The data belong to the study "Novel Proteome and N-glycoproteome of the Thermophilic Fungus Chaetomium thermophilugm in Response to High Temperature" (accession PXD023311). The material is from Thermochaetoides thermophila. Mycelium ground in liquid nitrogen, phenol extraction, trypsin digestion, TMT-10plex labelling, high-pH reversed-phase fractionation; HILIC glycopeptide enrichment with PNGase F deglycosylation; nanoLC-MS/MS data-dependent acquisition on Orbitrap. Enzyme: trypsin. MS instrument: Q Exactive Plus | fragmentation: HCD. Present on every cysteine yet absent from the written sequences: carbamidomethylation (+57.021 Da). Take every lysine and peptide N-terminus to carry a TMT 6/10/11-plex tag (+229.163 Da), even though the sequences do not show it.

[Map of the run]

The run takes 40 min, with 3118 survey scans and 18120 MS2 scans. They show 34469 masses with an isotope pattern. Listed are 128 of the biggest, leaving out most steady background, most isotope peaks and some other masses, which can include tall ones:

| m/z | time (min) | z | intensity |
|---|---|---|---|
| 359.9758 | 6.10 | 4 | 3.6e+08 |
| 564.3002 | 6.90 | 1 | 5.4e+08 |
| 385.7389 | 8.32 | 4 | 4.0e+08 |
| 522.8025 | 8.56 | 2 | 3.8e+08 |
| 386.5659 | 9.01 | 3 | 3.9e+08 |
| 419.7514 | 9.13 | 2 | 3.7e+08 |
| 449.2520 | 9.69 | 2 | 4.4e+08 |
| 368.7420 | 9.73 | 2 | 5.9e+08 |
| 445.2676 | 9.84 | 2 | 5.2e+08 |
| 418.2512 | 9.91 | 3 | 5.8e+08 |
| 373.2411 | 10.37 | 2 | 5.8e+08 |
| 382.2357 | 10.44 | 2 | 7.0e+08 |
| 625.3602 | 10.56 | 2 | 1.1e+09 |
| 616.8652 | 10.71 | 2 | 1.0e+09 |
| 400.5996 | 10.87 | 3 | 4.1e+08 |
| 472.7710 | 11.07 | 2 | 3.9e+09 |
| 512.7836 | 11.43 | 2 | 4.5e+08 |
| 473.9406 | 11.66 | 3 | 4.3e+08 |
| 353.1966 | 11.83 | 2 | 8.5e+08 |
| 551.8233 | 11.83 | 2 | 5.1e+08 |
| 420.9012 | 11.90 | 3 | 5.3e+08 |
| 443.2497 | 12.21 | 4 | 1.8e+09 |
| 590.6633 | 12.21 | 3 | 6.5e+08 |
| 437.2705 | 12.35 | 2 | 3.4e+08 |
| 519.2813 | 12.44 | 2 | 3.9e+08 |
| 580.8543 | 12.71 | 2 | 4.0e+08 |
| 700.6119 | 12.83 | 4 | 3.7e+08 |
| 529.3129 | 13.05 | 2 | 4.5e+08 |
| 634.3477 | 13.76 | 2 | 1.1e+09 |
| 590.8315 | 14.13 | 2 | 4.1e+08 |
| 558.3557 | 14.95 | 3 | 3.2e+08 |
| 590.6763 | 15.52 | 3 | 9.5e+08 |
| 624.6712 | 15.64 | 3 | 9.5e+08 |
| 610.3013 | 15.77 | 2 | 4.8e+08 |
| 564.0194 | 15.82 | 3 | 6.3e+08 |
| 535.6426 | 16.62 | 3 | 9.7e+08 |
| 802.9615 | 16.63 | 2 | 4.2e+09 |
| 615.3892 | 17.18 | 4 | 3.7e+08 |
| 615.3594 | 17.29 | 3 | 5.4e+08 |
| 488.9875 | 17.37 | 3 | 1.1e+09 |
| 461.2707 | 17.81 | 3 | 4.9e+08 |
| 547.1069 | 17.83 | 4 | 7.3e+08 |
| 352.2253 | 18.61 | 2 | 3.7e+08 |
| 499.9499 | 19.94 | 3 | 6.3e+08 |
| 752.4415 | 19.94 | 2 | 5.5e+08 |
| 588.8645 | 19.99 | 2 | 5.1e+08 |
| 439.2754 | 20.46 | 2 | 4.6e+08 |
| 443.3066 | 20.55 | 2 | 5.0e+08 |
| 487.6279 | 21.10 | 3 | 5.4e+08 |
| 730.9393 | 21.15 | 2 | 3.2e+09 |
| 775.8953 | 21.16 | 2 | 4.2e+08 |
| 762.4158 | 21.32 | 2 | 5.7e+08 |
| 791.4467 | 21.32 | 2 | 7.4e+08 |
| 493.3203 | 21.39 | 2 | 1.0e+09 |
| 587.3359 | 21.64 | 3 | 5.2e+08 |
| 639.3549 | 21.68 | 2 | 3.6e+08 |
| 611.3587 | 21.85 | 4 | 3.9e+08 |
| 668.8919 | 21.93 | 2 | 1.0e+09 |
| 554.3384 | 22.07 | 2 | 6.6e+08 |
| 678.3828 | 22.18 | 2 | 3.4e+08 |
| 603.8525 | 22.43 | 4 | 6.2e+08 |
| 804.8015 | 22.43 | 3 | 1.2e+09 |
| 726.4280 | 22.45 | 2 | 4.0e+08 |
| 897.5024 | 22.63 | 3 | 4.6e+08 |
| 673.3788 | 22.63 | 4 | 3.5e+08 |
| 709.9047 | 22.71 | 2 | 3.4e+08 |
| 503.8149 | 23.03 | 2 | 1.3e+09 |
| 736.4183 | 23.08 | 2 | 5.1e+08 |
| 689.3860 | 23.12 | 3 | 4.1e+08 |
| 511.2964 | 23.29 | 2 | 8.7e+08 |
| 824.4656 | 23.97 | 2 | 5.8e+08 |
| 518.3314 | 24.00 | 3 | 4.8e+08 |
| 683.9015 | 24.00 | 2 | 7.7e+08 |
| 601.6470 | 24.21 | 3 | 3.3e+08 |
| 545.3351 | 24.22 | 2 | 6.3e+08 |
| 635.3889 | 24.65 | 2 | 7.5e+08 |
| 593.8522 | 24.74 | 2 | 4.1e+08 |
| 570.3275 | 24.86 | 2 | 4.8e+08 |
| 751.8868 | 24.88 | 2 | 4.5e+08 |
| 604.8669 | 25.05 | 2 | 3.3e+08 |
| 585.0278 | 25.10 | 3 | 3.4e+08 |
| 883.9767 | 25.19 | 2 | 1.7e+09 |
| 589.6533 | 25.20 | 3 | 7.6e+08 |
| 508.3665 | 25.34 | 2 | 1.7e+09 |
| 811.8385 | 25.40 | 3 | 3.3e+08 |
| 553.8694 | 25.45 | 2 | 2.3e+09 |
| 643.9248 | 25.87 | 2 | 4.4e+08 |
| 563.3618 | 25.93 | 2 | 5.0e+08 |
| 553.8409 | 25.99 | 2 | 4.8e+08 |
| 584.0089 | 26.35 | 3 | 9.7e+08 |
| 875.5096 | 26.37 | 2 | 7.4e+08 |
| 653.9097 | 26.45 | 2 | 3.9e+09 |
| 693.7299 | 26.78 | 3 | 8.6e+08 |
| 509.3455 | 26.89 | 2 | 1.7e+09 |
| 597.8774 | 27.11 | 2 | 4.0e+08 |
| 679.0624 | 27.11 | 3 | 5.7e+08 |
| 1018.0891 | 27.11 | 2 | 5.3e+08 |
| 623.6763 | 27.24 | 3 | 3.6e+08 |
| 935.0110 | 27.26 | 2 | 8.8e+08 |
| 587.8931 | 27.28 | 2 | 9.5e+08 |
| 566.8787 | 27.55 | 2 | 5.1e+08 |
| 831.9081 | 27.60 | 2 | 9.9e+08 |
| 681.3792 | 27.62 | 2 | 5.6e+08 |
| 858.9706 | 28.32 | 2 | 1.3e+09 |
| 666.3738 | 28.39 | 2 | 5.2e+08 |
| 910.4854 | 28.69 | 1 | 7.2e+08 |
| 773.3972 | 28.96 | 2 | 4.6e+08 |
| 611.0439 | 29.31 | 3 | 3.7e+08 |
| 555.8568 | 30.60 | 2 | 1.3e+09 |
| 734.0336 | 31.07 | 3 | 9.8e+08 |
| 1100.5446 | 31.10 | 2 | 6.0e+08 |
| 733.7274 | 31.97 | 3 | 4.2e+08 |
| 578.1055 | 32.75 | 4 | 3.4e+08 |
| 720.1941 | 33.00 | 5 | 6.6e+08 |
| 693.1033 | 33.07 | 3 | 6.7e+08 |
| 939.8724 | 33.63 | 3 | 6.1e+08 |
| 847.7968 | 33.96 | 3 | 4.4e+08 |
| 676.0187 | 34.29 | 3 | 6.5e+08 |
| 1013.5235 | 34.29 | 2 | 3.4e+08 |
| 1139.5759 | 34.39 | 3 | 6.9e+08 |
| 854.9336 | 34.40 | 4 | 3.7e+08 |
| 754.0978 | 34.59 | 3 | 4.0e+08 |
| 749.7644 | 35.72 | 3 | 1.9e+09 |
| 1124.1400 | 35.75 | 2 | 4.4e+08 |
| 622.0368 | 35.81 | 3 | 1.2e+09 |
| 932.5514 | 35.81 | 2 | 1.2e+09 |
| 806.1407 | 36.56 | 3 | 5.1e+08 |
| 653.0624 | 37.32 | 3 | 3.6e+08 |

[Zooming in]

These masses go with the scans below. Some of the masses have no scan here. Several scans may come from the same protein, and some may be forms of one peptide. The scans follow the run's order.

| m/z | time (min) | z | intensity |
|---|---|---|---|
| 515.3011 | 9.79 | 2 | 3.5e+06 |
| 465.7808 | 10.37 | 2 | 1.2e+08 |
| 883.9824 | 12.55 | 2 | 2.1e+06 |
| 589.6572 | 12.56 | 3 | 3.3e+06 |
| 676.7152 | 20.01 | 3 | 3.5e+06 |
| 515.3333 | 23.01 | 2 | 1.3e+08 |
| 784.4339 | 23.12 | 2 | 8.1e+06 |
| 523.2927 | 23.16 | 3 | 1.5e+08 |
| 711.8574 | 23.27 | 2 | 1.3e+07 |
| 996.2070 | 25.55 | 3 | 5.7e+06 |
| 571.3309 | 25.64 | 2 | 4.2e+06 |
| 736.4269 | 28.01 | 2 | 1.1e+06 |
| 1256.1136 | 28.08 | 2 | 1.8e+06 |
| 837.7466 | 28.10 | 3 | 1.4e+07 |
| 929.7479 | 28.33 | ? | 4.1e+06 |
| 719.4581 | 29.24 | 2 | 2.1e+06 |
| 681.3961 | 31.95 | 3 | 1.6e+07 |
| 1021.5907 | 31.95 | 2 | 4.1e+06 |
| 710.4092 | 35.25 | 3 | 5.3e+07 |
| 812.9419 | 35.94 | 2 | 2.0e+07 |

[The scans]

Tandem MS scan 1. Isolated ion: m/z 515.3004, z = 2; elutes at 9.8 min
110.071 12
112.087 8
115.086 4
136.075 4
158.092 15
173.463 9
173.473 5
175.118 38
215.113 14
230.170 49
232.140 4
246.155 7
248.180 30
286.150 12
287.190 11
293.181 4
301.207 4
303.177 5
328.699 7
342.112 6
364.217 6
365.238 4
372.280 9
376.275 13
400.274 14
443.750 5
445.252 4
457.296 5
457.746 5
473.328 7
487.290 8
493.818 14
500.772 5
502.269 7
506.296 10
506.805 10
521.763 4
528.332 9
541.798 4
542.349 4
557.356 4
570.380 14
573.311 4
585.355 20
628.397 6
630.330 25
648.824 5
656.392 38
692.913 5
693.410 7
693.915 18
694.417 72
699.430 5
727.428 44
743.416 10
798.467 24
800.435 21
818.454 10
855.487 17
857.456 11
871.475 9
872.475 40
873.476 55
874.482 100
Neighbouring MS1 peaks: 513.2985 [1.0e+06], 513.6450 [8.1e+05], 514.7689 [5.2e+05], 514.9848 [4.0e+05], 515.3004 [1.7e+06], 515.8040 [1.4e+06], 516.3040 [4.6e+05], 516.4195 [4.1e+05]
Match: GLGAGAAAGR
P(correct): 99%
From: RNA polymerase II-like protein (CTHT_0057510, G0SCK0, Chaetomium thermophilum)
What each peak is: 230.170 [whole tag], 727.428 [b7], 656.392 [b6], 175.118 [y1], 630.330 [y8], 798.467 [b8], 585.355 [b5], 855.487 [b9], 158.092 [y1-NH3], 215.113 [y2-NH3], 400.274 [b2], 286.150 [y3-NH3], 287.190 [b1], 506.296 [p-H2O^2], 743.416 [y9], 528.332 [b4], 372.280 [a2], 112.087 [R-NH3 immonium], 502.269 [y6], 628.397 [a6], 457.296 [b3], 303.177 [y3], 699.430 [a7], 573.311 [y7], 445.252 [y5], 557.356 [a5], 232.140 [y2]

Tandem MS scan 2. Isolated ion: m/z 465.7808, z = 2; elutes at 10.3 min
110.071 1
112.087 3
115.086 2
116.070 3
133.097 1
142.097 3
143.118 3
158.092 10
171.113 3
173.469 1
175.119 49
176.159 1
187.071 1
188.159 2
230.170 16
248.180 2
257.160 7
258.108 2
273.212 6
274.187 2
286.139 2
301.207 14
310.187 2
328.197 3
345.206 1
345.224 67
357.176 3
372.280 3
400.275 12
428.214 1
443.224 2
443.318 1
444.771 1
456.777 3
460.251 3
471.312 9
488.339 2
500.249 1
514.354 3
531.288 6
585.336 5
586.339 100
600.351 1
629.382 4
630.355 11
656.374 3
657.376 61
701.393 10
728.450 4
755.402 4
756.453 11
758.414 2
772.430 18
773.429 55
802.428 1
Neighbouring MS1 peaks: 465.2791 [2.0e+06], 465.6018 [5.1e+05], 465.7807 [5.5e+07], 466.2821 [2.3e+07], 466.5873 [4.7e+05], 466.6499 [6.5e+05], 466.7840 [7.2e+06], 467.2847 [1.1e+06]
Match: AVADAVR
P(correct): 99%
From: Putative heat shock protein (CTHT_0058070, G0SCQ6, Chaetomium thermophilum)
What each peak is: 586.339 [b4], 345.224 [y3], 657.376 [b5], 175.119 [y1], 230.170 [whole tag], 301.207 [b1], 400.275 [b2], 630.355 [y6], 158.092 [y1-NH3], 471.312 [b3], 257.160 [y2-NH3], 531.288 [y5], 273.212 [a1], 629.382 [a5], 372.280 [a2], 328.197 [y3-NH3], 171.113 [int VA], 456.777 [p-H2O^2], 112.087 [R-NH3 immonium], 143.118 [int VA-CO], 460.251 [y4], 357.176 [int VADA], 274.187 [y2], 443.224 [y4-NH3], 286.139 [int VAD], 258.108 [int ADA], 187.071 [int AD], 443.318 [a3]

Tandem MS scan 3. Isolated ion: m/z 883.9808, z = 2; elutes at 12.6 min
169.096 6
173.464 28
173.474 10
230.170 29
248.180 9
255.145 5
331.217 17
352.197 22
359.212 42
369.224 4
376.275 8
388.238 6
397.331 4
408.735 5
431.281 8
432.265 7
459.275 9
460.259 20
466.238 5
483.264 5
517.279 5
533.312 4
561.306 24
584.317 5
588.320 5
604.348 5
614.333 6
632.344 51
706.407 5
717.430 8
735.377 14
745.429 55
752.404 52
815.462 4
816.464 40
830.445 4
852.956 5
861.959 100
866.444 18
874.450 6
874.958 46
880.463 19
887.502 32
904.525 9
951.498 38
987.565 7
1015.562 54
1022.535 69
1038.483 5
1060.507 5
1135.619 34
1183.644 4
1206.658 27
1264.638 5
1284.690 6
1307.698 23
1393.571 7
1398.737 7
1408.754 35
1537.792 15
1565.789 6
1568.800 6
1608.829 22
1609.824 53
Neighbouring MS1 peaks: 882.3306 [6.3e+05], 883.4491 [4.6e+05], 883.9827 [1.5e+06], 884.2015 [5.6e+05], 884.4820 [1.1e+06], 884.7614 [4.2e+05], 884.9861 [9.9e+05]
Match: ETTAIAAQPATGGPPR
P(correct): 99%
From: Ubiquitin conjugating enzyme-like protein (CTHT_0066150, G0SGF6, Chaetomium thermophilum)
What each peak is: 1022.535 [y11], 745.429 [b5], 1015.562 [b8], 752.404 [y8], 632.344 [b4], 359.212 [b1], 816.464 [b6], 951.498 [y10], 1408.754 [y15], 1135.619 [y12], 887.502 [b7], 230.170 [whole tag], 1206.658 [y13], 561.306 [b3], 1307.698 [y14], 352.197 [y3-NH3], 460.259 [b2], 880.463 [y9], 331.217 [a1], 735.377 [y8-NH3], 717.430 [a5], 432.265 [a2], 987.565 [a8], 1398.737 [b13], 169.096 [int PA], 1284.690 [b11], 614.333 [b4-H2O], 604.348 [a4], 466.238 [y5-NH3], 255.145 [y2-NH3], 483.264 [y5], 584.317 [y6], 1183.644 [b10], 533.312 [a3], 369.224 [y3]

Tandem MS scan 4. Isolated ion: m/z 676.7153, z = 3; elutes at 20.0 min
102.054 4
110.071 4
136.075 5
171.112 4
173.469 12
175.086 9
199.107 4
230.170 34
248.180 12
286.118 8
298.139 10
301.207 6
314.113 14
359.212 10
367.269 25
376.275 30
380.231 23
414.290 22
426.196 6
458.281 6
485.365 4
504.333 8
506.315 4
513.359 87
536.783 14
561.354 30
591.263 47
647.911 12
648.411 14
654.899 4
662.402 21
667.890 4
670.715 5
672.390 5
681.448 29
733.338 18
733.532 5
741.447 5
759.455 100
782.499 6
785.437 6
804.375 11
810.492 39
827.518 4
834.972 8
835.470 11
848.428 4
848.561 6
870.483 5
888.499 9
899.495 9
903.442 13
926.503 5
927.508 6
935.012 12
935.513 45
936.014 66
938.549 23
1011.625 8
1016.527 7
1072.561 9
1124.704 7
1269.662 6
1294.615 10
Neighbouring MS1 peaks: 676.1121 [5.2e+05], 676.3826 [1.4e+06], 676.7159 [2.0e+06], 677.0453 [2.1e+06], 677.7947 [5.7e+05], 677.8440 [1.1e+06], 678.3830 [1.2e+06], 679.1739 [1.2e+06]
Match: EVCDAVLYDKK with an M+1 precursor
P(correct): 90%
From: J domain-containing protein (CTHT_0047810, G0SAU4, Chaetomium thermophilum)
What each peak is: 230.170 [whole tag], 376.275 [y1], 367.269 [y2^2], 733.338 [b4], 648.411 [y7^2 M+1], 903.442 [b6], 647.911 [y7^2], 804.375 [b5], 835.470 [y10^2 M+1], 359.212 [b1], 1294.615 [b9], 834.972 [y10^2], 1011.625 [y4], 1124.704 [y5], 1016.527 [b7], 458.281 [b2], 848.561 [y3], 785.437 [y9^2], 136.075 [Y immonium], 733.532 [y2], 670.715 [p-NH3^3], 506.315 [y4^2], 102.054 [E immonium]

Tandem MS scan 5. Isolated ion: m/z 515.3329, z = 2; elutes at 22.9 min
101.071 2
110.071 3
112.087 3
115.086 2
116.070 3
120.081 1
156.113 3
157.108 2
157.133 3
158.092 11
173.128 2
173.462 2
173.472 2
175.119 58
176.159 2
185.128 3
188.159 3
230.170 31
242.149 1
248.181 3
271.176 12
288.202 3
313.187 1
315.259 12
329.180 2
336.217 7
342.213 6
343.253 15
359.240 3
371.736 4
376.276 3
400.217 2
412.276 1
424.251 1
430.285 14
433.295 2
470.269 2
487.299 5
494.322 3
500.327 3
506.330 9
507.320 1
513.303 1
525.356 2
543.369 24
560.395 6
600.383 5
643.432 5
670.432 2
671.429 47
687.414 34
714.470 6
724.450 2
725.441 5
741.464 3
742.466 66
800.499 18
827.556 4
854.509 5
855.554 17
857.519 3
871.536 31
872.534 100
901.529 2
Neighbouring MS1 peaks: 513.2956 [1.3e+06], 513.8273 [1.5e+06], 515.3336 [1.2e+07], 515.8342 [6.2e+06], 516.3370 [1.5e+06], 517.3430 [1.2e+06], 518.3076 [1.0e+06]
Match: LSLQALR
P(correct): 99%
From: Putative heat shock protein (CTHT_0058070, G0SCQ6, Chaetomium thermophilum)
What each peak is: 742.466 [b5], 175.119 [y1], 671.429 [b4], 687.414 [y6], 230.170 [whole tag], 543.369 [b3], 855.554 [b6], 343.253 [b1], 430.285 [b2], 271.176 [y2-NH3], 315.259 [a1], 158.092 [y1-NH3], 506.330 [p-H2O^2], 714.470 [a5], 342.213 [y3-NH3], 487.299 [y4], 600.383 [y5], 725.441 [b5-NH3], 643.432 [a4], 827.556 [a6], 112.087 [R-NH3 immonium], 359.240 [y3], 185.128 [int AL], 288.202 [y2], 157.133 [int AL-CO], 400.217 [int SLQA], 525.356 [b3-H2O], 101.071 [Q immonium], 470.269 [y4-NH3], 724.450 [b5-H2O], 157.108 [y1-H2O], 329.180 [int SLQ], 412.276 [b2-H2O], 242.149 [int LQ], 313.187 [int LQA]

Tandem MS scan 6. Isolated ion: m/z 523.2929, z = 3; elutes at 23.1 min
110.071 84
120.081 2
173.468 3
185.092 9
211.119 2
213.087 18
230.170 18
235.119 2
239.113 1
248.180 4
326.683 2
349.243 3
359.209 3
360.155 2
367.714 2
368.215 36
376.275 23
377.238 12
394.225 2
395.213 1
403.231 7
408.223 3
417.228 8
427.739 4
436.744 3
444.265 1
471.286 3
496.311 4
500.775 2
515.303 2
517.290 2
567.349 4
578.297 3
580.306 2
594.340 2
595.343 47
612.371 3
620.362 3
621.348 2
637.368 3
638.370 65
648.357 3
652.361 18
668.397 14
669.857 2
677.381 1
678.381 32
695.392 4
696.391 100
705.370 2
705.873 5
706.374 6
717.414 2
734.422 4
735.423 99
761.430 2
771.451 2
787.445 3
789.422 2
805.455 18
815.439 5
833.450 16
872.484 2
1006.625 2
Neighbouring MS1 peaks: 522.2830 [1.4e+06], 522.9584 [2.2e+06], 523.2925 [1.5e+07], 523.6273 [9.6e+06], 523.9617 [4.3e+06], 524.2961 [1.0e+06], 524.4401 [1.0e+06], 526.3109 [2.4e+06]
Match: FFATHPDFK
P(correct): 99%
From: Phosphoglucomutase (CTHT_0010310, G0S0K2, Chaetomium thermophilum)
What each peak is: 696.391 [b4], 735.423 [y4], 110.071 [H immonium], 638.370 [y3], 595.343 [b3], 368.215 [y4^2], 678.381 [b4-H2O], 376.275 [y1], 805.455 [a5], 213.087 [int PD], 230.170 [whole tag], 833.450 [b5], 668.397 [a4], 377.238 [b1], 185.092 [int PD-CO], 417.228 [b5^2], 815.439 [b5-H2O], 567.349 [a3], 427.739 [y5-H2O^2], 496.311 [a2], 436.744 [y5^2], 408.223 [b5-H2O^2], 620.362 [y3-H2O], 349.243 [a1], 359.209 [y4-H2O^2], 120.081 [F immonium], 717.414 [y4-H2O], 211.119 [int TH-CO], 360.155 [int PDF], 517.290 [p-H2O^3], 872.484 [y5], 235.119 [int HP], 621.348 [y3-NH3], 239.113 [int TH]

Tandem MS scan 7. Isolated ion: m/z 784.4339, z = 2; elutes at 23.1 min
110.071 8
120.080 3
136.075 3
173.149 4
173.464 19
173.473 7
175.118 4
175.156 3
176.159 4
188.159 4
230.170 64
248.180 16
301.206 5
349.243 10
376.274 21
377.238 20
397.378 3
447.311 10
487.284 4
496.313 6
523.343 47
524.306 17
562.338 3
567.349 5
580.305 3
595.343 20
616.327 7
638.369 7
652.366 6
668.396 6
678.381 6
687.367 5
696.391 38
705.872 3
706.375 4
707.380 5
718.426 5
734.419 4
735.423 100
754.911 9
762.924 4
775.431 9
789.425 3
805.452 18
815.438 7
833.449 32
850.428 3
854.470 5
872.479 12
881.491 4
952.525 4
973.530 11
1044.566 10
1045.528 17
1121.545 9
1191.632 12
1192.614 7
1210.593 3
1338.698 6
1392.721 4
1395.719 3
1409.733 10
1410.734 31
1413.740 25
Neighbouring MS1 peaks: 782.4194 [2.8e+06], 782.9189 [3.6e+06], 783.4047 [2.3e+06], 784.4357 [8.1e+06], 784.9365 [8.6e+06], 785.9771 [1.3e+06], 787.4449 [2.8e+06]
Same neutral mass as scan 6, at another charge and at about the same time. The peaks in common include that scan's b1, b3, b4, b5, y1, y3, y4 and y5.
Match: FFATHPDFK
P(correct): 99%
From: Phosphoglucomutase (CTHT_0010310, G0S0K2, Chaetomium thermophilum)
What each peak is: 735.423 [y4], 230.170 [whole tag], 523.343 [y2], 696.391 [b4], 833.449 [b5], 376.274 [y1], 595.343 [b3], 377.238 [b1], 805.452 [a5], 524.306 [b2], 1045.528 [b7], 872.479 [y5], 1191.632 [y8], 973.530 [y6], 349.243 [a1], 1044.566 [y7], 775.431 [p-H2O^2], 110.071 [H immonium], 638.369 [y3], 815.438 [b5-H2O], 668.396 [a4], 678.381 [b4-H2O], 496.313 [a2], 854.470 [y5-H2O], 567.349 [a3], 120.080 [F immonium]

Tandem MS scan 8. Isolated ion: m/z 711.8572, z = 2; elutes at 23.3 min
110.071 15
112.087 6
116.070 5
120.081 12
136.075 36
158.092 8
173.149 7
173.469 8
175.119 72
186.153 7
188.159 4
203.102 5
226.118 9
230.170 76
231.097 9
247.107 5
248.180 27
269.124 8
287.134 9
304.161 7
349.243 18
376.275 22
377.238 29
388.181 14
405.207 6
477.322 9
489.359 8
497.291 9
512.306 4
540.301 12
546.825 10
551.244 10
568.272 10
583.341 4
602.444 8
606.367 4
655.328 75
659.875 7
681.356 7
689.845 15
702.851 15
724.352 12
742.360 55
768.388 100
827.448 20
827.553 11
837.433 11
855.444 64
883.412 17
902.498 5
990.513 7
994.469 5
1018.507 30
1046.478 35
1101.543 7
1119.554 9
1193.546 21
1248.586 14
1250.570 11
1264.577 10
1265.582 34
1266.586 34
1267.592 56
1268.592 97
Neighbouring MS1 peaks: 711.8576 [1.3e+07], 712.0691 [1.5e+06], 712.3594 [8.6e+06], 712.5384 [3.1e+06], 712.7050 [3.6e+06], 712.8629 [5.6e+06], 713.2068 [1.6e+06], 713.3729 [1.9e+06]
Match: FYDSIYTER
P(correct): 99%
From: Probable dipeptidyl-aminopeptidase B (CTHT_0073090, G0SHR4, Chaetomium thermophilum)
What each peak is: 768.388 [y6], 230.170 [whole tag], 655.328 [b3], 175.119 [y1], 855.444 [b5], 742.360 [b4], 136.075 [Y immonium], 1046.478 [y8], 1018.507 [b6], 377.238 [b1], 827.448 [a5], 349.243 [a1], 883.412 [y7], 702.851 [p-H2O^2], 1248.586 [b8], 388.181 [y3-NH3], 724.352 [b4-H2O], 120.081 [F immonium], 540.301 [b2], 837.433 [b5-H2O], 551.244 [y4-NH3], 568.272 [y4], 287.134 [y2-NH3], 1119.554 [b7], 231.097 [int TE], 158.092 [y1-NH3], 304.161 [y2], 990.513 [a6], 681.356 [y5], 1101.543 [b7-H2O], 405.207 [y3], 112.087 [R-NH3 immonium], 203.102 [int TE-CO], 512.306 [a2]

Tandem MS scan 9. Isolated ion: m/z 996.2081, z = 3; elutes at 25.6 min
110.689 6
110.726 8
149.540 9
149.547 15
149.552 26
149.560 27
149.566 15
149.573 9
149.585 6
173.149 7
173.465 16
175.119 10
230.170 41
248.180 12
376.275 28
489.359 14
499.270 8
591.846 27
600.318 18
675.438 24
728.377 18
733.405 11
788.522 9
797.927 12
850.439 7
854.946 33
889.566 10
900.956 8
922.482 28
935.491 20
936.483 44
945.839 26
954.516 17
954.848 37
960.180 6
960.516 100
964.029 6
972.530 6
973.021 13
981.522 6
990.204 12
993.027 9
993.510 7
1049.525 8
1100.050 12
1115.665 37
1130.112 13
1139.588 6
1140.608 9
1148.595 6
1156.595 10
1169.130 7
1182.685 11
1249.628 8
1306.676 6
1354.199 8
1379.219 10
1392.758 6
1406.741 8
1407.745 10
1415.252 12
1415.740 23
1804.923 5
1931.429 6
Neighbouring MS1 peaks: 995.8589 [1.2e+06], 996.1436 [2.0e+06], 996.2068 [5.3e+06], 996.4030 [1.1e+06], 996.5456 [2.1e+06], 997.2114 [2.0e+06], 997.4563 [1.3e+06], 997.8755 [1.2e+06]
Match: PSGEQPKPGEENYPETLWIK
P(correct): 99%
From: Probable dipeptidyl-aminopeptidase B (CTHT_0073090, G0SHR4, Chaetomium thermophilum)
What each peak is: 936.483 [b13^2], 230.170 [whole tag], 1115.665 [y7], 854.946 [b12^2], 376.275 [y1], 591.846 [b7^2], 675.438 [y3], 600.318 [b4], 728.377 [b5], 489.359 [y2], 1130.112 [y15^2], 797.927 [b11^2], 1100.050 [b16^2], 990.204 [p-H2O^3], 1182.685 [b7], 733.405 [b10^2], 1156.595 [b17^2], 889.566 [y5], 788.522 [y4], 1049.525 [b15^2], 1249.628 [b18^2], 1392.758 [y9], 1804.923 [y13]

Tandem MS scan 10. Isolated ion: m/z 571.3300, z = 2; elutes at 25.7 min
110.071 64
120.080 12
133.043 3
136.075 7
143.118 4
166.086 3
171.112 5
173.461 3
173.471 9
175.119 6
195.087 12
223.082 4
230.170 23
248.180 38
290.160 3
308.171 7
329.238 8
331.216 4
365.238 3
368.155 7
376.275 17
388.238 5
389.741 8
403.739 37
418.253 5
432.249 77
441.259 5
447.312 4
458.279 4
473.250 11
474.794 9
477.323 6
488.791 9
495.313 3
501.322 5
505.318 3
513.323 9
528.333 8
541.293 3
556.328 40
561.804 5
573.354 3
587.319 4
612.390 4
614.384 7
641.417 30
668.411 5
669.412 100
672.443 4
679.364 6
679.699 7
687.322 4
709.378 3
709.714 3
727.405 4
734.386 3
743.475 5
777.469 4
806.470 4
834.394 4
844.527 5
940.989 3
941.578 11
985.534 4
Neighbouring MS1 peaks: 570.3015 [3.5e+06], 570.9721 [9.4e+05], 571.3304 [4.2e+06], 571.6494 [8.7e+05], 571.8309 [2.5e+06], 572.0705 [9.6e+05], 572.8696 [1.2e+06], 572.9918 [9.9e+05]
Match: no confident match

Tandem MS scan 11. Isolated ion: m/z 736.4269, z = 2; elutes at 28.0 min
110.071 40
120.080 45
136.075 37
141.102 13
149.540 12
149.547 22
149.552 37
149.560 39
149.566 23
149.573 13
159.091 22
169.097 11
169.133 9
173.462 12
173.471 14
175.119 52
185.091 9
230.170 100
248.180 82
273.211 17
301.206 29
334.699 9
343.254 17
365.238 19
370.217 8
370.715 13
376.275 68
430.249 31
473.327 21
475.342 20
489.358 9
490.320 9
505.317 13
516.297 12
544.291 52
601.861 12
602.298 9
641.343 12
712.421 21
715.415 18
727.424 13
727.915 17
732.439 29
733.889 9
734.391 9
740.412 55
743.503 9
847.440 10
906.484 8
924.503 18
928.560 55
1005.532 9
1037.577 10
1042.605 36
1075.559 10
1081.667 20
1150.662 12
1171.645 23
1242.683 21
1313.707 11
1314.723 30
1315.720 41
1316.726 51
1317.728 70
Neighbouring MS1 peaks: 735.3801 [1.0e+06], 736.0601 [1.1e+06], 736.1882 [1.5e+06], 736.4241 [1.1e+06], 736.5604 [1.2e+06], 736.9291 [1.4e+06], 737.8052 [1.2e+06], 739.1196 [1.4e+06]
Match: AENPVPSILFR
P(correct): 99%
From: RNA polymerase II-like protein (CTHT_0057510, G0SCK0, Chaetomium thermophilum)
What each peak is: 230.170 [whole tag], 740.412 [b5], 928.560 [y8], 544.291 [b3], 175.119 [y1], 120.080 [F immonium], 1042.605 [y9], 430.249 [b2], 301.206 [b1], 732.439 [y6], 1171.645 [y10], 712.421 [a5], 715.415 [y6-NH3], 924.503 [b7], 273.211 [a1], 727.915 [p-NH3^2], 727.424 [p-H2O^2], 1150.662 [b9], 641.343 [b4], 516.297 [a3], 1037.577 [b8], 906.484 [b7-H2O]

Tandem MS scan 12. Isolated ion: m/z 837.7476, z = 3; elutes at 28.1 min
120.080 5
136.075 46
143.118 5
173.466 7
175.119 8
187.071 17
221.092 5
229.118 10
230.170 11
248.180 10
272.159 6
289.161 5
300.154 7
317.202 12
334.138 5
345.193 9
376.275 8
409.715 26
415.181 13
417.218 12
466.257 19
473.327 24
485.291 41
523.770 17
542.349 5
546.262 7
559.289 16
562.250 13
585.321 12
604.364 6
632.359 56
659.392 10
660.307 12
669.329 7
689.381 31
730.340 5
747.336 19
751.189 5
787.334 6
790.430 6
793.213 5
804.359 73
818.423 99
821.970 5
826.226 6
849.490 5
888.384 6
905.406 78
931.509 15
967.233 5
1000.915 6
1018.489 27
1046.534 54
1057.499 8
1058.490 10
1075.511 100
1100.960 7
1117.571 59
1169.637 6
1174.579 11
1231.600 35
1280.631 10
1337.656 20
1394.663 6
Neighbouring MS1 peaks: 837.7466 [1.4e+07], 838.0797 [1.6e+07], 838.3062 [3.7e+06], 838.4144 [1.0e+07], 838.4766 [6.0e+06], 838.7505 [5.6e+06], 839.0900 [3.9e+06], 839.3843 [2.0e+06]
Match: SPAFGELDAYGVGLTGSNEQNR
P(correct): 99%
From: Methylenetetrahydrofolate reductase-like protein (CTHT_0033700, G0S5U9, Chaetomium thermophilum)
What each peak is: 1075.511 [y10], 818.423 [b6], 905.406 [y8], 804.359 [y7], 1117.571 [b9], 632.359 [b4], 1046.534 [b8], 136.075 [Y immonium], 485.291 [b3], 1231.600 [y12], 689.381 [b5], 1018.489 [y9], 1337.656 [b11], 747.336 [y6], 187.071 [int GE], 931.509 [b7], 415.181 [int GELD], 417.218 [y3], 660.307 [y5], 317.202 [b1], 1174.579 [y11], 230.170 [whole tag], 1058.490 [y10-NH3], 229.118 [int LD], 1280.631 [b10], 175.119 [y1], 1057.499 [y10-H2O], 300.154 [int GEL], 546.262 [y4], 888.384 [y8-NH3], 1394.663 [y13], 790.430 [a6], 272.159 [int GLT], 787.334 [y7-NH3], 604.364 [a4], 120.080 [F immonium], 221.092 [int YG], 289.161 [y2], 334.138 [int FGE]

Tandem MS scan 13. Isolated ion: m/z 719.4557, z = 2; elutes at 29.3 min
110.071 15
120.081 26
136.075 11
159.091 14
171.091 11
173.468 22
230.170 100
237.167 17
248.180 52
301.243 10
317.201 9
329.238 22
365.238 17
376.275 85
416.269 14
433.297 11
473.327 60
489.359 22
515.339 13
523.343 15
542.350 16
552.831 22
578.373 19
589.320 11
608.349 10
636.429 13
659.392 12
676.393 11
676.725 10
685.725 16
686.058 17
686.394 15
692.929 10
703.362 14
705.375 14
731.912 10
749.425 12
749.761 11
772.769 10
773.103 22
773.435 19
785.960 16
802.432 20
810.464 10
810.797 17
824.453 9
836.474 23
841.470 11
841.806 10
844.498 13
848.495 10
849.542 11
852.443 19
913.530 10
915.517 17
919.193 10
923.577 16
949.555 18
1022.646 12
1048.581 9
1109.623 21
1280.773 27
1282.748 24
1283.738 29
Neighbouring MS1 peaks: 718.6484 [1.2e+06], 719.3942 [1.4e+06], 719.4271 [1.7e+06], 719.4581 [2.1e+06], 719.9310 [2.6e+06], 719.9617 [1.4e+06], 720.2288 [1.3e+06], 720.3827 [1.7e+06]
Match: SVVSSFILK
P(correct): 99%
From: Nudix hydrolase domain-containing protein (CTHT_0040150, G0S8S3, Chaetomium thermophilum)
What each peak is: 230.170 [whole tag], 376.275 [y1], 120.081 [F immonium], 836.474 [b6], 489.359 [y2], 949.555 [b7], 923.577 [y6], 416.269 [b2], 515.339 [b3], 1022.646 [y7], 317.201 [b1]

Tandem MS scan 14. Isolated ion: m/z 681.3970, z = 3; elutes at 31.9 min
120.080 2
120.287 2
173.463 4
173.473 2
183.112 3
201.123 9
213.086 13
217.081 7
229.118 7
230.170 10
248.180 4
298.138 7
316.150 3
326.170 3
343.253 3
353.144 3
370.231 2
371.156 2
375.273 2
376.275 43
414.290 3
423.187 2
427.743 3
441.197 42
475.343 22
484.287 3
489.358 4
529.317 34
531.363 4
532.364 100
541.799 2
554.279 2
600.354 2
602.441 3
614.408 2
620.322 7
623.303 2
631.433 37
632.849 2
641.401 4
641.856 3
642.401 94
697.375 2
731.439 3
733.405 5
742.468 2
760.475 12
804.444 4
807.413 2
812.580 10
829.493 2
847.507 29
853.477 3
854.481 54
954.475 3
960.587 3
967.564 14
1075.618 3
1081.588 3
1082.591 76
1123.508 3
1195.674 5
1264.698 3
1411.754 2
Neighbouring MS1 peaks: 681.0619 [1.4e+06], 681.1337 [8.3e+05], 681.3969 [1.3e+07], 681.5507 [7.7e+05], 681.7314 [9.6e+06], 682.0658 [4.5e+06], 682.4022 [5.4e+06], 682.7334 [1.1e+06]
Match: IADIPDIDISEVGVK
P(correct): 99%
From: Phosphoglucomutase (CTHT_0010310, G0S0K2, Chaetomium thermophilum)
What each peak is: 532.364 [y3], 642.401 [b4], 1082.591 [b8], 854.481 [b6], 376.275 [y1], 441.197 [int DIPD], 631.433 [y4], 529.317 [b3], 847.507 [y6], 475.343 [y2], 967.564 [b7], 213.086 [int PD], 760.475 [y5], 230.170 [whole tag], 201.123 [int IS], 298.138 [int DIS-H2O], 217.081 [int SE], 229.118 [int DI], 1195.674 [b9], 183.112 [int IS-H2O], 326.170 [int DIP], 316.150 [int DIS], 343.253 [b1], 414.290 [b2], 1264.698 [b10-H2O], 1075.618 [y8], 960.587 [y7], 742.468 [y5-H2O], 614.408 [y4-NH3], 1411.754 [b11], 829.493 [y6-H2O], 554.279 [int PDIDI]

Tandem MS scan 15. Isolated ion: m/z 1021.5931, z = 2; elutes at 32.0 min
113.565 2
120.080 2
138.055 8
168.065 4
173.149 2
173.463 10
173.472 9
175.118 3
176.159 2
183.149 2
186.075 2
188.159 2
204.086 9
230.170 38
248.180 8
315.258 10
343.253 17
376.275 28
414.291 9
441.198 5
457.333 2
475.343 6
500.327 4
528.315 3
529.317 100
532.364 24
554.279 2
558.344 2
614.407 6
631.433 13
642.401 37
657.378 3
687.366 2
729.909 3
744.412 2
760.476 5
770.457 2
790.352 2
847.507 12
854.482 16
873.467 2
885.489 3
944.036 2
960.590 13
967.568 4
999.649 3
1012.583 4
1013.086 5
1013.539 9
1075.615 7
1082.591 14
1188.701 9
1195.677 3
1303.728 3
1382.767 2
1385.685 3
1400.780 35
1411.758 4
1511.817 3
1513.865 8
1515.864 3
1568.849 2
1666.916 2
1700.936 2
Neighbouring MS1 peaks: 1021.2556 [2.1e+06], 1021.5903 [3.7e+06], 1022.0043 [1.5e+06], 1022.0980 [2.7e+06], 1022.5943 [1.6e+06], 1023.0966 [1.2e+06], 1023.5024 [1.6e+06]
Same neutral mass as scan 14, in a different charge state and at about the same time. Recurring here: scan 14's y1, y2, y3, y4, y5, y6, y7 and y8.
Match: IADIPDIDISEVGVK
P(correct): 99%
From: Phosphoglucomutase (CTHT_0010310, G0S0K2, Chaetomium thermophilum)
What each peak is: 529.317 [b3], 230.170 [whole tag], 642.401 [b4], 1400.780 [y11], 376.275 [y1], 532.364 [y3], 343.253 [b1], 854.482 [b6], 1082.591 [b8], 960.590 [y7], 631.433 [y4], 847.507 [y6], 315.258 [a1], 1188.701 [y9], 414.291 [b2], 1513.865 [y12], 1075.615 [y8], 475.343 [y2], 614.407 [y4-NH3], 441.198 [int DIPD], 1013.086 [p-NH3^2], 760.476 [y5], 1411.758 [b11], 1012.583 [p-H2O^2], 967.568 [b7], 1195.677 [b9], 1303.728 [y10], 1382.767 [y11-H2O], 1666.916 [b14], 457.333 [y2-H2O], 554.279 [int PDIDI]

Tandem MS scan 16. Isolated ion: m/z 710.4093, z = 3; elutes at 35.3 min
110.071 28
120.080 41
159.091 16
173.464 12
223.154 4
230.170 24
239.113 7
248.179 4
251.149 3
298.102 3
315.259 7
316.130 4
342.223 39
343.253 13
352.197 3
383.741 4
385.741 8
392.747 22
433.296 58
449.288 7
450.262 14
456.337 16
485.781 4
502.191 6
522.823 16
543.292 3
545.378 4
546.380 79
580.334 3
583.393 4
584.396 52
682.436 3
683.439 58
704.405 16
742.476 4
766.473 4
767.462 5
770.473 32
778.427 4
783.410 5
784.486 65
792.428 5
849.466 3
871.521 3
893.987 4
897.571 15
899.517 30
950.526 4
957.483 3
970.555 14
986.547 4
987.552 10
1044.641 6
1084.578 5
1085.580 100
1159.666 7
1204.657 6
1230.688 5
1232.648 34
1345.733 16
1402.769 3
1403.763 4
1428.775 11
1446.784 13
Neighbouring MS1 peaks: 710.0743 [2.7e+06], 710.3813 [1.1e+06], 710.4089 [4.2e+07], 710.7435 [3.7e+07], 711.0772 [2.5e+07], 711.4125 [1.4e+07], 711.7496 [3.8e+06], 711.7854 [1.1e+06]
Match: none found

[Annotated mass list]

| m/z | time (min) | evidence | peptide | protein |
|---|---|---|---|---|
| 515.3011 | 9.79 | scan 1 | GLGAGAAAGR | RNA polymerase II-like protein (G0SCK0) |
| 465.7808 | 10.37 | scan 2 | AVADAVR | Putative heat shock protein (G0SCQ6) |
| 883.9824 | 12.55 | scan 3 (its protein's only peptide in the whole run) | ETTAIAAQPATGGPPR | Ubiquitin conjugating enzyme-like protein (G0SGF6) (rests on one peptide) |
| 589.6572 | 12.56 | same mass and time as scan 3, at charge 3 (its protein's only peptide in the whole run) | ETTAIAAQPATGGPPR | Ubiquitin conjugating enzyme-like protein (G0SGF6) (rests on one peptide) |
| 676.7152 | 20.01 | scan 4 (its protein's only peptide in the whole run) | EVCDAVLYDKK with an M+1 precursor | J domain-containing protein (G0SAU4) (rests on one peptide) |
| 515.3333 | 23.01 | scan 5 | LSLQALR | Putative heat shock protein (G0SCQ6) |
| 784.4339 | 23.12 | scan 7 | FFATHPDFK | Phosphoglucomutase (G0S0K2) |
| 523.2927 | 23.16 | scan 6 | FFATHPDFK | Phosphoglucomutase (G0S0K2) |
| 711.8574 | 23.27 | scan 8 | FYDSIYTER | Probable dipeptidyl-aminopeptidase B (G0SHR4) |
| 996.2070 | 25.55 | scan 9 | PSGEQPKPGEENYPETLWIK | Probable dipeptidyl-aminopeptidase B (G0SHR4) |
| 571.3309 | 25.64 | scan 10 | unassigned | - |
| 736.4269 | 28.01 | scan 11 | AENPVPSILFR | RNA polymerase II-like protein (G0SCK0) |
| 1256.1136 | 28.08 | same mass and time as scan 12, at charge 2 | SPAFGELDAYGVGLTGSNEQNR | Methylenetetrahydrofolate reductase-like protein (G0S5U9) |
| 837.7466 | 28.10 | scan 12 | SPAFGELDAYGVGLTGSNEQNR | Methylenetetrahydrofolate reductase-like protein (G0S5U9) |
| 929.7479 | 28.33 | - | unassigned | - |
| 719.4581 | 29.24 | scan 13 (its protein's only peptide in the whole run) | SVVSSFILK | Nudix hydrolase domain-containing protein (G0S8S3) (rests on one peptide) |
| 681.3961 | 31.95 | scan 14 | IADIPDIDISEVGVK | Phosphoglucomutase (G0S0K2) |
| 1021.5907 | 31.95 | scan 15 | IADIPDIDISEVGVK | Phosphoglucomutase (G0S0K2) |
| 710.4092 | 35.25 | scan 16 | unassigned | - |
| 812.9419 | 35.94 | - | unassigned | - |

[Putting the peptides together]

- Scans 1 and 11: 2 peptides of RNA polymerase II-like protein (CTHT_0057510, G0SCK0, Chaetomium thermophilum). These scans cover residues 121-131 and 295-304 of its 419 residues.
- Scans 2 and 5: 2 peptides of Putative heat shock protein (CTHT_0058070, G0SCQ6, Chaetomium thermophilum). These scans cover residues 499-505 and 695-701 of its 802 residues.
- Scans 6, 7, 14 and 15: 2 peptides of Phosphoglucomutase (CTHT_0010310, G0S0K2, Chaetomium thermophilum). These scans cover residues 156-170 and 202-210 of its 554 residues.
- Scans 8 and 9: 2 peptides of Probable dipeptidyl-aminopeptidase B (CTHT_0073090, G0SHR4, Chaetomium thermophilum). These scans cover residues 379-398 and 799-807 of its 923 residues.